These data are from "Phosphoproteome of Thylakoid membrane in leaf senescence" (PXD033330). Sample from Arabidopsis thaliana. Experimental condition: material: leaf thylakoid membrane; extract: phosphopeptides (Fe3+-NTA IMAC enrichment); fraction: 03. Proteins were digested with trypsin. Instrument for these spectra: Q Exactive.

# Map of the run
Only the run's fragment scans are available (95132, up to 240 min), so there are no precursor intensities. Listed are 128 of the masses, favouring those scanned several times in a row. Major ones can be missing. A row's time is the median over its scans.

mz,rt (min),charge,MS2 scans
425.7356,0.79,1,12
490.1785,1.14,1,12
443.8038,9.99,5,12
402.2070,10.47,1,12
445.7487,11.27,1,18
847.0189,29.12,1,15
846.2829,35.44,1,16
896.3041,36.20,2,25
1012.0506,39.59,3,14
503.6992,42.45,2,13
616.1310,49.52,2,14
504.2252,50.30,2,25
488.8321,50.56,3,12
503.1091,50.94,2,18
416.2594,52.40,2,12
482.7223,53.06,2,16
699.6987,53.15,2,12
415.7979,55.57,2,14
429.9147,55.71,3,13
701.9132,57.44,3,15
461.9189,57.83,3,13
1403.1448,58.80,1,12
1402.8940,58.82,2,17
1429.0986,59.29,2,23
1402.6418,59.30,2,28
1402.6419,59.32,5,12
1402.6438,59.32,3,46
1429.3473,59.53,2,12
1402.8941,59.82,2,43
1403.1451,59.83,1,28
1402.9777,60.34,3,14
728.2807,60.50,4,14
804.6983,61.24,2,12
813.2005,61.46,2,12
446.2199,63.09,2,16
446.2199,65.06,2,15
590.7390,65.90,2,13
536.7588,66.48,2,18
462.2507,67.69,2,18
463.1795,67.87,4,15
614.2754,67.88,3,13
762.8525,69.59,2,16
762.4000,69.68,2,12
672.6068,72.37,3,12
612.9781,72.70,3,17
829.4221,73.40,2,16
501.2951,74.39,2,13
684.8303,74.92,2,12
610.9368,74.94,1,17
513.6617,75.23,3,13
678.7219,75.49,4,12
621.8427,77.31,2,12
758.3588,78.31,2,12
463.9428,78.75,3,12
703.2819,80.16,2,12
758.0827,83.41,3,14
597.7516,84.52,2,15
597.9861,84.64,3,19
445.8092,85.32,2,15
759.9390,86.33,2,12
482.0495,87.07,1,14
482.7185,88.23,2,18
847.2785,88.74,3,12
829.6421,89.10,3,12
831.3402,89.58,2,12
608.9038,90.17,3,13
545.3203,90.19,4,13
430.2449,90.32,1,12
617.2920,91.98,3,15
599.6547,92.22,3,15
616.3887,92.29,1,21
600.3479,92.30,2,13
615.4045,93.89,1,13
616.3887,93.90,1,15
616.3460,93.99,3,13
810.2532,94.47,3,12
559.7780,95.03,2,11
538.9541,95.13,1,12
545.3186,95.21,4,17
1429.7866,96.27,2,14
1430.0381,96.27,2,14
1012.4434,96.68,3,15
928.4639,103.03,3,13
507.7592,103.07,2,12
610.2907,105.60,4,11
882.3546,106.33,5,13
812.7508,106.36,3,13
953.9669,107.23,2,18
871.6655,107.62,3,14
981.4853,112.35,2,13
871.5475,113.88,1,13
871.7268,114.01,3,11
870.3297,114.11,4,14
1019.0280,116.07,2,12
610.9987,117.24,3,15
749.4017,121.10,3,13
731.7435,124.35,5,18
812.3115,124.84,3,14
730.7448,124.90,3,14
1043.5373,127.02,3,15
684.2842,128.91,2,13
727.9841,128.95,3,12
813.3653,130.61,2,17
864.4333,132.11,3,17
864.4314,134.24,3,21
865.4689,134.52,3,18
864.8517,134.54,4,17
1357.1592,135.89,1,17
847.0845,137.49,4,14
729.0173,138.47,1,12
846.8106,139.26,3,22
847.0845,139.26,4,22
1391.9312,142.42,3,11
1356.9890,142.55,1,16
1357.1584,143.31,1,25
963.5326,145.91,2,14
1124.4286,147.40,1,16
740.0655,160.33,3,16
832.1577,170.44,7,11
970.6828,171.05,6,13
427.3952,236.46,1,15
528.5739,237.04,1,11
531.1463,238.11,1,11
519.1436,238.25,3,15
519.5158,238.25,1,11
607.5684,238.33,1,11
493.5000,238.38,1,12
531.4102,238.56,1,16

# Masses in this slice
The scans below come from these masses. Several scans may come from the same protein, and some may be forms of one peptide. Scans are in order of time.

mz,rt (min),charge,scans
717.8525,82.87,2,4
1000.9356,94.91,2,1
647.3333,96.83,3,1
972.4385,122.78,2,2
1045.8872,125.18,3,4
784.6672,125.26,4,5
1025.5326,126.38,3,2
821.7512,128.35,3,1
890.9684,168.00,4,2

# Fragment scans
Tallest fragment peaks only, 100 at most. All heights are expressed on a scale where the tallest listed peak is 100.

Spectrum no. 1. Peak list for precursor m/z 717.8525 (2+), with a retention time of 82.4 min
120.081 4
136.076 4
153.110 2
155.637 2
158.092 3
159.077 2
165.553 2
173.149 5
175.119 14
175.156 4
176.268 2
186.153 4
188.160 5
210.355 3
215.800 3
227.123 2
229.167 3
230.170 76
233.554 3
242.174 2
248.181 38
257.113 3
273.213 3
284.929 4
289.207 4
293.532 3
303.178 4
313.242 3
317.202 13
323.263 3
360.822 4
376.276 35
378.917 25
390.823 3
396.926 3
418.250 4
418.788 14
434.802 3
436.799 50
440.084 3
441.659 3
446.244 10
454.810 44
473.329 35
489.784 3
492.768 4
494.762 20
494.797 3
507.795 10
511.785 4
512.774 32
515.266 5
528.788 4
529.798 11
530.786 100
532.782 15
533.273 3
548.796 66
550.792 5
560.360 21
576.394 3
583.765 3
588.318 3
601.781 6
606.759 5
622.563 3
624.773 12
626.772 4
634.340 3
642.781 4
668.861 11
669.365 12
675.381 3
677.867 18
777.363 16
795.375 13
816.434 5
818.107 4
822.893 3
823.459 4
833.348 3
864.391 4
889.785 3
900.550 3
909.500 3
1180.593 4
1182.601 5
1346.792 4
Marked peaks: 376.276 = y1 +K[+229.1629], 473.329 = y2 +P, 560.360 = y3 +S, 675.381 = y4 +D, 317.202 = b1 +[+229.1629]-S, 446.244 = b2 +E, 515.266 = b3-98, 777.363 = b5-98, 864.391 = b6-98, 289.207 = a1, 418.250 = a2, 668.861 = p-98^2+, 120.081 = imm(F), 230.170 = whole tag, 669.365 = p-98^2+ M+1
Plausible peptides:
1. [+229.1629]-SES[+79.9663]FDSPK[+229.1629] 95%

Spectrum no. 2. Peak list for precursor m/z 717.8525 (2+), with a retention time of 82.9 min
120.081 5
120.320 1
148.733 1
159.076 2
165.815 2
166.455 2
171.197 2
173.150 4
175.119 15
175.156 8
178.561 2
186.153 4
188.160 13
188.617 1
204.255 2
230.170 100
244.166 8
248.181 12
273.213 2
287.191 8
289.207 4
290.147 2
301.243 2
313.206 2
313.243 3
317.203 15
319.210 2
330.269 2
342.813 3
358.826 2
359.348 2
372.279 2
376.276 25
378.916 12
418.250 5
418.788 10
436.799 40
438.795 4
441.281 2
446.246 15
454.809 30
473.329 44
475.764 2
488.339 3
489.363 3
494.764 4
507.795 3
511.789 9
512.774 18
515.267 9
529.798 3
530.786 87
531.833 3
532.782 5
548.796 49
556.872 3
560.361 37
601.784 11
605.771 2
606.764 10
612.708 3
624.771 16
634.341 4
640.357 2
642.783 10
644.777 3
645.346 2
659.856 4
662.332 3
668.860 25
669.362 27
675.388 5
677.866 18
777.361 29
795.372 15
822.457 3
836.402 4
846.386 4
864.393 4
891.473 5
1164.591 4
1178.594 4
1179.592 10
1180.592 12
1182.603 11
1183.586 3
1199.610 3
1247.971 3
The same precursor as scan 1. The peaks in common include that scan's b1, b2, y1, y2, y3 and y4.
Marked peaks: 376.276 = y1 +K[+229.1629], 473.329 = y2 +P, 560.361 = y3 +S, 675.388 = y4 +D, 822.457 = y5 +F, 317.203 = b1 +[+229.1629]-S, 446.246 = b2 +E, 891.473 = y6-98, 515.267 = b3-98, 662.332 = b4-98, 777.361 = b5-98, 864.393 = b6-98, 289.207 = a1, 418.250 = a2, 668.860 = p-98^2+, 120.081 = imm(F), 230.170 = whole tag, 669.362 = p-98^2+ M+1
Plausible peptides:
1. [+229.1629]-SES[+79.9663]FDSPK[+229.1629] 99%

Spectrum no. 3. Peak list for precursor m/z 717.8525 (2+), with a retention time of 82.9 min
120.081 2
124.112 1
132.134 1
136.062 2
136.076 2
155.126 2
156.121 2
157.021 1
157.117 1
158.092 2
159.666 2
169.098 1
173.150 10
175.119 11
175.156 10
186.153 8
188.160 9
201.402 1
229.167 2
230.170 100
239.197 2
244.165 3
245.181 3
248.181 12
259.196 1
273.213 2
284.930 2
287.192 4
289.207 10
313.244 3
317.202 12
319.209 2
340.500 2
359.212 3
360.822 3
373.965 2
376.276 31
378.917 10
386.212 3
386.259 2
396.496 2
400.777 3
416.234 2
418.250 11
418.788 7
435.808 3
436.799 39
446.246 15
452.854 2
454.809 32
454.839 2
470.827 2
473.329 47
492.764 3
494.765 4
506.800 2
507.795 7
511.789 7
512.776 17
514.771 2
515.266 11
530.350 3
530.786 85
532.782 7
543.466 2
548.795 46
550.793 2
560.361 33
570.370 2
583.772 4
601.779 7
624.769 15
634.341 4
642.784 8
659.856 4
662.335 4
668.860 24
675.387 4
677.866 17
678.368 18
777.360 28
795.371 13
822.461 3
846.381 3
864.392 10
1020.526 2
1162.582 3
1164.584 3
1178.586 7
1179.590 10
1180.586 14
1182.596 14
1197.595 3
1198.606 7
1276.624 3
The same precursor as scan 1. Shared peaks include that scan's b1, b2, y1, y2, y3 and y4.
Marked peaks: 376.276 = y1 +K[+229.1629], 473.329 = y2 +P, 560.361 = y3 +S, 675.387 = y4 +D, 822.461 = y5 +F, 317.202 = b1 +[+229.1629]-S, 446.246 = b2 +E, 1020.526 = y7-98, 515.266 = b3-98, 662.335 = b4-98, 777.360 = b5-98, 864.392 = b6-98, 289.207 = a1, 418.250 = a2, 668.860 = p-98^2+, 120.081 = imm(F), 230.170 = whole tag
Plausible peptides:
1. [+229.1629]-SES[+79.9663]FDSPK[+229.1629] 99%

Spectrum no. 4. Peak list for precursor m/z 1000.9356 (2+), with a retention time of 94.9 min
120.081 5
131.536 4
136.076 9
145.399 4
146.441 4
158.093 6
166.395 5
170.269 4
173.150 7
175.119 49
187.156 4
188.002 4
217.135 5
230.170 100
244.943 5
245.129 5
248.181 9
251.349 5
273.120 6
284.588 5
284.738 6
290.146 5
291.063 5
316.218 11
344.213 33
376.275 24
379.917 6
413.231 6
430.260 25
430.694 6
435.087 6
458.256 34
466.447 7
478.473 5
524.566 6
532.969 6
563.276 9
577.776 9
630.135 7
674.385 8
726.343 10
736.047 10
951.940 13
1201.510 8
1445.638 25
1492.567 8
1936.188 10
Marked peaks: 175.119 = y1 +R, 290.146 = y2 +D, 563.276 = y5 +ATT, 726.343 = y6 +Y, 344.213 = b1 +[+229.1629]-N, 458.256 = b2 +N, 158.093 = y1-17, 273.120 = y2-17, 1201.510 = y10-98, 1445.638 = y12-98, 316.218 = a1, 430.260 = a2, 951.940 = p-98^2+, 217.135 = internal PF-28, 245.129 = internal PF, 120.081 = imm(F), 136.076 = imm(Y), 230.170 = whole tag
Plausible peptides:
1. [+229.1629]-NNPFYS[+79.9663]NEYATTDR 98%

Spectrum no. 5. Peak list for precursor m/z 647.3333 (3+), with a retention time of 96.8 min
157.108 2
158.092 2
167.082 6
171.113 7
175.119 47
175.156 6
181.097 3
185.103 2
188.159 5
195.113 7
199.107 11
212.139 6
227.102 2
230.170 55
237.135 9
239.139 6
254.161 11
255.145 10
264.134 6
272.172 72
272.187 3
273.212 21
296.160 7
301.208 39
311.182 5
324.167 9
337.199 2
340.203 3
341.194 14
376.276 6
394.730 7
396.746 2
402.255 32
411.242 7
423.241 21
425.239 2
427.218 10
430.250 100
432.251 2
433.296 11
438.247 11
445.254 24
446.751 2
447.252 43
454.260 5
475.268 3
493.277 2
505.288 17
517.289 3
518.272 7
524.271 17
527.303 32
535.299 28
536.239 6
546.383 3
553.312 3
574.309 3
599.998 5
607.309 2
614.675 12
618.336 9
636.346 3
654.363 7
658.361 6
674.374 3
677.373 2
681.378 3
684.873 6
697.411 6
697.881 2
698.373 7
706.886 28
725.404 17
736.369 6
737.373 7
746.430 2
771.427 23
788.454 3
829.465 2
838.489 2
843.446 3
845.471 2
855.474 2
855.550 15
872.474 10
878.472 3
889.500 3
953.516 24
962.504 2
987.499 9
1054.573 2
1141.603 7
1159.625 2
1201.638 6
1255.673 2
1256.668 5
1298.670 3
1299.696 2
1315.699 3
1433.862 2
Marked peaks: 175.119 = y1 +R, 272.172 = y2 +P, 301.208 = b1 +[+229.1629]-A, 430.250 = b2 +E, 527.303 = b3 +P, 725.404 = b5 +PT, 838.489 = b6 +L, 953.516 = b7 +D, 654.363 = b10^2+ +TPR, 157.108 = y1-18, 158.092 = y1-17, 254.161 = y2-18, 255.145 = y2-17, 341.194 = y3-98, 438.247 = y4-98, 535.299 = y5-98, 788.454 = y7-98, 394.730 = y7-98^2+, 889.500 = y8-98, 445.254 = y8-98^2+, 658.361 = y12-98^2+, 706.886 = y13-98^2+, 273.212 = a1, 402.255 = a2, 697.411 = a5, 614.675 = p-98^3+, 171.113 = internal PT-28, 181.097 = internal PT-18, 195.113 = internal PP, 199.107 = internal PT, 227.102 = internal EP, 296.160 = internal PPT, 427.218 = internal PTLD, 524.271 = internal PPTLD, 230.170 = whole tag
Plausible peptides:
1. [+229.1629]-AEPPTLDTPRPPS[+79.9663]PR 99%

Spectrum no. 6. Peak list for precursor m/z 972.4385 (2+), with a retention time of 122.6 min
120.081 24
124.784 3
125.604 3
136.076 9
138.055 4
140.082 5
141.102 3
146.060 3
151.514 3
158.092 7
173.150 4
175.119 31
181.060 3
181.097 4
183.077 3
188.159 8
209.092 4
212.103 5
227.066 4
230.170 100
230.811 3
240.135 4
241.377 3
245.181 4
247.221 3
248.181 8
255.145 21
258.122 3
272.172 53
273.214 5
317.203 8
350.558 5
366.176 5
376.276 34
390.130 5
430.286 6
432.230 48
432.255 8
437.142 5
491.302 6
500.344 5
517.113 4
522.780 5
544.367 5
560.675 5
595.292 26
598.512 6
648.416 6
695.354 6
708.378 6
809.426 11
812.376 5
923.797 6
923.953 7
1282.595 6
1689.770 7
Marked peaks: 175.119 = y1 +R, 272.172 = y2 +P, 695.354 = y5 +FFE, 317.203 = b1 +[+229.1629]-S, 432.230 = b2 +D, 595.292 = b3 +Y, 708.378 = b4 +I, 809.426 = b5 +T, 158.092 = y1-17, 255.145 = y2-17, 120.081 = imm(F), 136.076 = imm(Y), 230.170 = whole tag
Plausible peptides:
1. [+229.1629]-SDYITEGSS[+79.9663]FFEPR 50%
2. [+229.1629]-SDYITEGS[+79.9663]SFFEPR 40%

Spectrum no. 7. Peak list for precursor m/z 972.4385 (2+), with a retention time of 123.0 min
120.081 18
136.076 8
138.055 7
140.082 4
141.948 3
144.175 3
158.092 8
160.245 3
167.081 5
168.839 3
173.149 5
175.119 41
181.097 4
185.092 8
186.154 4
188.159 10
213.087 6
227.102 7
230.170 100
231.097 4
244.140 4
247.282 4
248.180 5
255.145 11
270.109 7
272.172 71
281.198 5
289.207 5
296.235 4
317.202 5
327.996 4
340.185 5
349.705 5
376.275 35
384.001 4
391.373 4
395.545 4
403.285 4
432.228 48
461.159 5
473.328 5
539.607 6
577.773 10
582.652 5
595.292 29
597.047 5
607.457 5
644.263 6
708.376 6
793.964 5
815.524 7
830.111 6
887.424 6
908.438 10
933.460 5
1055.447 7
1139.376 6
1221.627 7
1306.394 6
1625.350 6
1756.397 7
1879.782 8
Marked peaks: 175.119 = y1 +R, 272.172 = y2 +P, 317.202 = b1 +[+229.1629]-S, 432.228 = b2 +D, 595.292 = b3 +Y, 708.376 = b4 +I, 158.092 = y1-17, 255.145 = y2-17, 289.207 = a1, 120.081 = imm(F), 136.076 = imm(Y), 230.170 = whole tag
Plausible peptides:
1. [+229.1629]-SDYIT[+79.9663]EGSSFFEPR 30%
2. [+229.1629]-SDYITEGS[+79.9663]SFFEPR 30%
3. [+229.1629]-SDYITEGSS[+79.9663]FFEPR 30%

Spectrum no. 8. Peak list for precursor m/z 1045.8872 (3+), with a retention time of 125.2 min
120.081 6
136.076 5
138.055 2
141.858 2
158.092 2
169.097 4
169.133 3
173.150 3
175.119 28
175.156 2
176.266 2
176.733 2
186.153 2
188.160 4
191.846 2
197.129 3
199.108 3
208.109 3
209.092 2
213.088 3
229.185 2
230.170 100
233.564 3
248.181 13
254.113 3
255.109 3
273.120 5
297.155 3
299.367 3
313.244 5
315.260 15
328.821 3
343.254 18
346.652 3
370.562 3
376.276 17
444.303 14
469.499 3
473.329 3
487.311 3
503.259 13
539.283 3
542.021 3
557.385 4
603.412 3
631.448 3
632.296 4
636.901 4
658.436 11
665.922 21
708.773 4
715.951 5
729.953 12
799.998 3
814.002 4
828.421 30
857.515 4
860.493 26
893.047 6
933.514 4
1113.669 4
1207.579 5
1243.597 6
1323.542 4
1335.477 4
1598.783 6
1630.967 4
Marked peaks: 175.119 = y1 +R, 503.259 = y4 +NVD, 632.296 = y5 +E, 828.421 = y7 +PV, 343.254 = b1 +[+229.1629]-L, 444.303 = b2 +T, 557.385 = b3 +L, 658.436 = b4 +T, 860.493 = b6 +SD, 665.922 = b8^2+ +LK[+229.1629], 729.953 = b9^2+ +Q, 814.002 = b11^2+ +PA, 857.515 = b12^2+ +S, 158.092 = y1-17, 273.120 = y2-17, 315.260 = a1, 169.097 = internal PA, 169.133 = internal VP-28, 197.129 = internal VP, 297.155 = internal QPA, 539.283 = internal PVENV, 230.170 = whole tag
Plausible peptides:
1. [+229.1629]-LTLTSDLK[+229.1629]QPASVPGSSS[+79.9663]PVENVDR 75%
2. [+229.1629]-LTLTSDLK[+229.1629]QPASVPGS[+79.9663]SSPVENVDR 10%
3. [+229.1629]-LTLTSDLK[+229.1629]QPASVPGSS[+79.9663]SPVENVDR 10%

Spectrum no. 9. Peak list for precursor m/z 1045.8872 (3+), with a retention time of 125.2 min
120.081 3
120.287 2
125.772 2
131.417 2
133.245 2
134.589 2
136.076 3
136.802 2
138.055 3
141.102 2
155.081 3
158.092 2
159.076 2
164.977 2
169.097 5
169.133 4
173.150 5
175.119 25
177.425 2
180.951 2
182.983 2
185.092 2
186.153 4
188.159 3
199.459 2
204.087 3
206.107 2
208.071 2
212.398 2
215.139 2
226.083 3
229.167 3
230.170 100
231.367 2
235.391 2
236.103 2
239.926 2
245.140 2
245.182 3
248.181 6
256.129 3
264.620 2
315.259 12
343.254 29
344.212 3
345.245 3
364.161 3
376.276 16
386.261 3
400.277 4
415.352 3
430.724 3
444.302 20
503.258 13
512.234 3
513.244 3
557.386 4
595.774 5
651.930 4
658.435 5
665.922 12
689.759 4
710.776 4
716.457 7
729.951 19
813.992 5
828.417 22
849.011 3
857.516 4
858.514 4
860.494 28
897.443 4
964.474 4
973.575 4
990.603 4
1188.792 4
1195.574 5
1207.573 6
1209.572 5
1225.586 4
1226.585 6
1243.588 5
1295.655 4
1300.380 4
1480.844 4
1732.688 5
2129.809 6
Marked peaks: 175.119 = y1 +R, 503.258 = y4 +NVD, 828.417 = y7 +PVE, 343.254 = b1 +[+229.1629]-L, 444.302 = b2 +T, 557.386 = b3 +L, 658.435 = b4 +T, 860.494 = b6 +SD, 973.575 = b7 +L, 665.922 = b8^2+ +K[+229.1629], 729.951 = b9^2+ +Q, 813.992 = b11^2+ +PA, 857.516 = b12^2+ +S, 158.092 = y1-17, 897.443 = y8-98, 1225.586 = y12-98, 315.259 = a1, 256.129 = internal PAS, 230.170 = whole tag, 1226.585 = y12-98 M+1
Plausible peptides:
1. [+229.1629]-LTLTSDLK[+229.1629]QPASVPGSSS[+79.9663]PVENVDR 85%
2. [+229.1629]-LTLTSDLK[+229.1629]QPAS[+79.9663]VPGSSSPVENVDR 10%

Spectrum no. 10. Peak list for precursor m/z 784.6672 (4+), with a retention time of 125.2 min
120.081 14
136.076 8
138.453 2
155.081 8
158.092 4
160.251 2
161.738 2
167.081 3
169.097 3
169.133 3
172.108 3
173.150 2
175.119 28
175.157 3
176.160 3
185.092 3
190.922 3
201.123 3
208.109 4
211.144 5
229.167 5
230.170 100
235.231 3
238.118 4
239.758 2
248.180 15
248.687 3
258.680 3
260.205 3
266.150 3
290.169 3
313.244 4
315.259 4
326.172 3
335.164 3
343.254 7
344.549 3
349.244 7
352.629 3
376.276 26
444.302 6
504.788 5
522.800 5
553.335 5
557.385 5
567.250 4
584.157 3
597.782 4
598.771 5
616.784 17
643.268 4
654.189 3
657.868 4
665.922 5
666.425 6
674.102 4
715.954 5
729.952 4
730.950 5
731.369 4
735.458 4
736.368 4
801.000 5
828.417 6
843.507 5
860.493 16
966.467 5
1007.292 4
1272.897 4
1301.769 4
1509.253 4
Same neutral mass as scan 9, at another charge and at about the same time. The peaks in common include scan 9's b1, b2, b3, b6, b8^2+, b9^2+, y1 and y7.
Marked peaks: 175.119 = y1 +R, 731.369 = y6, 828.417 = y7 +P, 343.254 = b1 +[+229.1629]-L, 444.302 = b2 +T, 557.385 = b3 +L, 860.493 = b6 +TSD, 665.922 = b8^2+ +LK[+229.1629], 729.952 = b9^2+ +Q, 158.092 = y1-17, 315.259 = a1, 230.170 = whole tag, 666.425 = b8^2+ M+1
Plausible peptides:
1. [+229.1629]-LTLTSDLK[+229.1629]QPASVPGSSS[+79.9663]PVENVDR 55%
2. [+229.1629]-LTLTSDLK[+229.1629]QPASVPGSS[+79.9663]SPVENVDR 15%
3. [+229.1629]-LTLTSDLK[+229.1629]QPASVPGS[+79.9663]SSPVENVDR 15%
4. [+229.1629]-LTLTSDLK[+229.1629]QPAS[+79.9663]VPGSSSPVENVDR 5%

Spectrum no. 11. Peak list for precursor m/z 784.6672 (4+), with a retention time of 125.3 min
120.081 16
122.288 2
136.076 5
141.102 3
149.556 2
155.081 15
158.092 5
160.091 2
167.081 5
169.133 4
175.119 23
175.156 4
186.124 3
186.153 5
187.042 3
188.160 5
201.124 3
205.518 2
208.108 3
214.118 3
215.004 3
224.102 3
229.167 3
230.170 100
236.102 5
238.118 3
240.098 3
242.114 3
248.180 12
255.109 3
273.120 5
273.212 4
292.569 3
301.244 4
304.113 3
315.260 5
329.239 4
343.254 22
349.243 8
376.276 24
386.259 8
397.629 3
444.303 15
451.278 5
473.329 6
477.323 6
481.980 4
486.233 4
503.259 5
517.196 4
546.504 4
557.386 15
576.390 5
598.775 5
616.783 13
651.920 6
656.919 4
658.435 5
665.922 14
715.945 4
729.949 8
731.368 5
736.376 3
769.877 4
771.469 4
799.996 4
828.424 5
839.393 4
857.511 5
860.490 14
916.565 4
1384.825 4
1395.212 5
The same neutral mass as scan 9, at another charge and at about the same time. Recurring here: that scan's b4, b6, b8^2+, b9^2+, b12^2+, y1, y4 and y7.
Marked peaks: 175.119 = y1 +R, 503.259 = y4 +NVD, 731.368 = y6 +VE, 828.424 = y7 +P, 343.254 = b1 +[+229.1629]-L, 444.303 = b2 +T, 557.386 = b3 +L, 658.435 = b4 +T, 860.490 = b6 +SD, 665.922 = b8^2+ +LK[+229.1629], 729.949 = b9^2+ +Q, 857.511 = b12^2+ +PAS, 158.092 = y1-17, 273.120 = y2-17, 486.233 = y4-17, 656.919 = b8-18^2+, 315.260 = a1, 224.102 = internal PGS-18, 242.114 = internal PGS, 304.113 = internal TSD, 230.170 = whole tag
Plausible peptides:
1. [+229.1629]-LTLTSDLK[+229.1629]QPASVPGSSS[+79.9663]PVENVDR 65%
2. [+229.1629]-LTLTSDLK[+229.1629]QPASVPGSS[+79.9663]SPVENVDR 15%
3. [+229.1629]-LTLTSDLK[+229.1629]QPASVPGS[+79.9663]SSPVENVDR 15%

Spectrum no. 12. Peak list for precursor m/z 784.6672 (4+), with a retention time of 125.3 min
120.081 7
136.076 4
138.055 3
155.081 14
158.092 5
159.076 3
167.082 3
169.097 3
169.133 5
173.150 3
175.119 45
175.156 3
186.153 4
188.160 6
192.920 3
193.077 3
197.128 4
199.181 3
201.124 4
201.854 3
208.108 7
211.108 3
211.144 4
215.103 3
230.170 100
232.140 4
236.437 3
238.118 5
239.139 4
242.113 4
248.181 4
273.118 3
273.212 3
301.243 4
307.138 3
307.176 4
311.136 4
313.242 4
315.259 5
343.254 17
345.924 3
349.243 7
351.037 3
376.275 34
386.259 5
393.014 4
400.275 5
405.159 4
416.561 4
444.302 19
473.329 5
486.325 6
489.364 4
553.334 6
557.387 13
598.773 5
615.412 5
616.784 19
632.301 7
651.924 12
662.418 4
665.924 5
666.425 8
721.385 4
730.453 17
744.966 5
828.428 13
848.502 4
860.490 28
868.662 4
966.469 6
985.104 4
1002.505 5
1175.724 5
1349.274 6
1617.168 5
Marked peaks: 175.119 = y1 +R, 632.301 = y5, 828.428 = y7 +PV, 343.254 = b1 +[+229.1629]-L, 444.302 = b2 +T, 557.387 = b3 +L, 860.490 = b6 +TSD, 665.924 = b8^2+ +LK[+229.1629], 158.092 = y1-17, 273.118 = y2-17, 848.502 = b12-18^2+, 315.259 = a1, 242.113 = internal PGS, 230.170 = whole tag, 666.425 = b8^2+ M+1
Plausible peptides:
1. [+229.1629]-LTLTSDLK[+229.1629]QPASVPGSSS[+79.9663]PVENVDR 50%
2. [+229.1629]-LTLTSDLK[+229.1629]QPAS[+79.9663]VPGSSSPVENVDR 20%
3. [+229.1629]-LTLTSDLK[+229.1629]QPASVPGSS[+79.9663]SPVENVDR 10%
4. [+229.1629]-LTLTSDLK[+229.1629]QPASVPGS[+79.9663]SSPVENVDR 10%

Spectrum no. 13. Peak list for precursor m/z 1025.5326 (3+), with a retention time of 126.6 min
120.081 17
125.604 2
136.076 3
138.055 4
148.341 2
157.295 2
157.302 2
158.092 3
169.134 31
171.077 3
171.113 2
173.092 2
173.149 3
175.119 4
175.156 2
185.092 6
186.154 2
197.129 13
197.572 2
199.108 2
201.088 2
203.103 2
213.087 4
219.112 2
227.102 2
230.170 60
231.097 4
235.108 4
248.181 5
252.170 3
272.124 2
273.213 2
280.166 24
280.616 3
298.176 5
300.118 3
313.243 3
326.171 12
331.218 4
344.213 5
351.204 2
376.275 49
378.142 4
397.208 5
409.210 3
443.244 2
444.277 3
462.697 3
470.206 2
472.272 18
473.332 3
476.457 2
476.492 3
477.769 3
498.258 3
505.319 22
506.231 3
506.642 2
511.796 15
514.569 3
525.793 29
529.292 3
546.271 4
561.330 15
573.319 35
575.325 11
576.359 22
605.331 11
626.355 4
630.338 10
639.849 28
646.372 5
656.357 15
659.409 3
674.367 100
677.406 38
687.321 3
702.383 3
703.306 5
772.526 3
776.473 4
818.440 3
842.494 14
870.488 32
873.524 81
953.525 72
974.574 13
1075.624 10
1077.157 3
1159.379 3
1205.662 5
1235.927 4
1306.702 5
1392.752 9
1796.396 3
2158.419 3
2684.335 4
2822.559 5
Marked peaks: 376.275 = y1 +K[+229.1629], 505.319 = y2 +E, 576.359 = y3 +A, 870.488 = y10^2+, 331.218 = b1 +[+229.1629]-T, 646.372 = b4 +VES, 818.440 = b6 +AT, 280.166 = y3-17^2+, 136.076 = imm(Y), 230.170 = whole tag
Plausible peptides:
1. [+229.1629]-TVESATEAETSSLLK[+229.1629]YYS[+79.9663]AEK[+229.1629] 25%
2. [+229.1629]-TVESATEAETSSLLK[+229.1629]YY[+79.9663]SAEK[+229.1629] 15%
3. [+229.1629]-TVESATEAETSSLLK[+229.1629]Y[+79.9663]YSAEK[+229.1629] 15%
4. [+229.1629]-TVESATEAET[+79.9663]SSLLK[+229.1629]YYSAEK[+229.1629] 10%

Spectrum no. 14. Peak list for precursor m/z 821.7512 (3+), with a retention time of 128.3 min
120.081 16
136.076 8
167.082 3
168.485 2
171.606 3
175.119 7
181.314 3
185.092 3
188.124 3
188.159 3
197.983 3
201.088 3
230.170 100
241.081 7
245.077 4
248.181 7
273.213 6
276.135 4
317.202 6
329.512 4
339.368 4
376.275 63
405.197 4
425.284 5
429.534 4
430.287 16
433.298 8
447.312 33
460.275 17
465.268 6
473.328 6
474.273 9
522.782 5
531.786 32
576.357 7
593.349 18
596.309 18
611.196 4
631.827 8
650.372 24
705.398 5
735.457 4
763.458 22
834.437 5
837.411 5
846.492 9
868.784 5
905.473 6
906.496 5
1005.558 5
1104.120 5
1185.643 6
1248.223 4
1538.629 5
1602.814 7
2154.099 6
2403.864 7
Marked peaks: 376.275 = y1 +K[+229.1629], 447.312 = y2 +A, 576.357 = y3 +E, 705.398 = y4 +E, 834.437 = y5 +E, 905.473 = y6 +A, 317.202 = b1 +[+229.1629]-S, 430.287 = b2 +I, 593.349 = b3 +Y, 650.372 = b4 +G, 763.458 = b5 +L, 1602.814 = y13-98, 846.492 = b6-98, 735.457 = a5, 136.076 = imm(Y), 230.170 = whole tag
Plausible peptides:
1. [+229.1629]-SIYGLT[+79.9663]TDEAVVAEEEAK[+229.1629] 55%
2. [+229.1629]-SIYGLTT[+79.9663]DEAVVAEEEAK[+229.1629] 40%

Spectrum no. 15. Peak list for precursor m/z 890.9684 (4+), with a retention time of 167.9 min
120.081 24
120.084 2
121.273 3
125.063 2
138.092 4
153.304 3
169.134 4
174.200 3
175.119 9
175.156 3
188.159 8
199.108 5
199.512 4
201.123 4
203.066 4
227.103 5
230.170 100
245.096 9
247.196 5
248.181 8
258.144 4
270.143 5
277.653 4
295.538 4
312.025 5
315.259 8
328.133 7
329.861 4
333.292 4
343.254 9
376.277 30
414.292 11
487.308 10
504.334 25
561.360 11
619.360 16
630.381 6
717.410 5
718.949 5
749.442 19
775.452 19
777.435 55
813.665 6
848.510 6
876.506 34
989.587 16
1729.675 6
Marked peaks: 376.277 = y1 +K[+229.1629], 504.334 = y2 +Q, 619.360 = y3 +D, 775.452 = y5 +GV, 343.254 = b1 +[+229.1629]-L, 414.292 = b2 +A, 561.360 = b3 +F, 777.435 = b5 +SE, 876.506 = b6 +V, 989.587 = b7 +L, 487.308 = y2-17, 630.381 = b4-18, 315.259 = a1, 749.442 = a5, 848.510 = a6, 201.123 = internal LS, 203.066 = internal SD, 245.096 = internal PM[+15.9949], 120.081 = imm(F), 230.170 = whole tag
Plausible peptides:
1. [+229.1629]-LAFSEVLSSDTVFSAPM[+15.9949]TETNSLLGVDQK[+229.1629] 90%

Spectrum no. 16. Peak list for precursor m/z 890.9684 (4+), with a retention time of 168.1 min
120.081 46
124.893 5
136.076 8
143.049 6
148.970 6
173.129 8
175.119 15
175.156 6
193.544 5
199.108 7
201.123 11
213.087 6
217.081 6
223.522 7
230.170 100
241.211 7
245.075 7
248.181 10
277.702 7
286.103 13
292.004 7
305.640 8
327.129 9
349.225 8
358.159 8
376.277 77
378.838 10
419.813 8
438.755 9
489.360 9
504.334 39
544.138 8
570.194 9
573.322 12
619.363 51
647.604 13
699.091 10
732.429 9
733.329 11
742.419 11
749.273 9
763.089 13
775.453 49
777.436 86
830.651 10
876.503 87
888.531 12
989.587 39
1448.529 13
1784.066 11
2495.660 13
The same precursor as scan 15 and at about the same time. The peaks in common include scan 15's b5, b6, b7, y1, y2, y3 and y5.
Marked peaks: 376.277 = y1 +K[+229.1629], 504.334 = y2 +Q, 619.363 = y3 +D, 775.453 = y5 +GV, 888.531 = y6 +L, 777.436 = b5, 876.503 = b6 +V, 989.587 = b7 +L, 173.129 = internal LS-28, 201.123 = internal LS, 217.081 = internal SE, 120.081 = imm(F), 230.170 = whole tag
Plausible peptides:
1. [+229.1629]-LAFSEVLSSDTVFSAPM[+15.9949]TETNSLLGVDQK[+229.1629] 90%

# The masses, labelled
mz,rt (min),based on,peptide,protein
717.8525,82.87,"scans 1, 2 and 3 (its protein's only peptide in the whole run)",[+229.1629]-SES[+79.9663]FDSPK[+229.1629],PATROL1 (rests on one peptide)
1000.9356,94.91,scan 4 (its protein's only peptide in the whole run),[+229.1629]-NNPFYS[+79.9663]NEYATTDR,CPK7 (rests on one peptide)
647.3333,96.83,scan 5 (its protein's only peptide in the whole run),[+229.1629]-AEPPTLDTPRPPS[+79.9663]PR,IQD14 (rests on one peptide)
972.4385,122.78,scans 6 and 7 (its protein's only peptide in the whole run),[+229.1629]-SDYITEGSS[+79.9663]FFEPR (site uncertain),CRK3 (rests on one peptide)
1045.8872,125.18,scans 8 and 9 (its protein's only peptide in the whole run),[+229.1629]-LTLTSDLK[+229.1629]QPASVPGSSS[+79.9663]PVENVDR (site uncertain),PRP40B (rests on one peptide)
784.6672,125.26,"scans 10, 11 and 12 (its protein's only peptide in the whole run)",[+229.1629]-LTLTSDLK[+229.1629]QPASVPGSSS[+79.9663]PVENVDR (site uncertain),PRP40B (rests on one peptide)
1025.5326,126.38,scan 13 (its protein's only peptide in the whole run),[+229.1629]-TVESATEAETSSLLK[+229.1629]YYS[+79.9663]AEK[+229.1629] (only a guess),"CRK39 (A0A178V5P0), if the peptide is right (rests on one peptide)"
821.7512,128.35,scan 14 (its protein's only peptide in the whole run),[+229.1629]-SIYGLT[+79.9663]TDEAVVAEEEAK[+229.1629] (site uncertain),GSTF2 (rests on one peptide)
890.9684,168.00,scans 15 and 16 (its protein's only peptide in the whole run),[+229.1629]-LAFSEVLSSDTVFSAPM[+15.9949]TETNSLLGVDQK[+229.1629],HCF244 (rests on one peptide)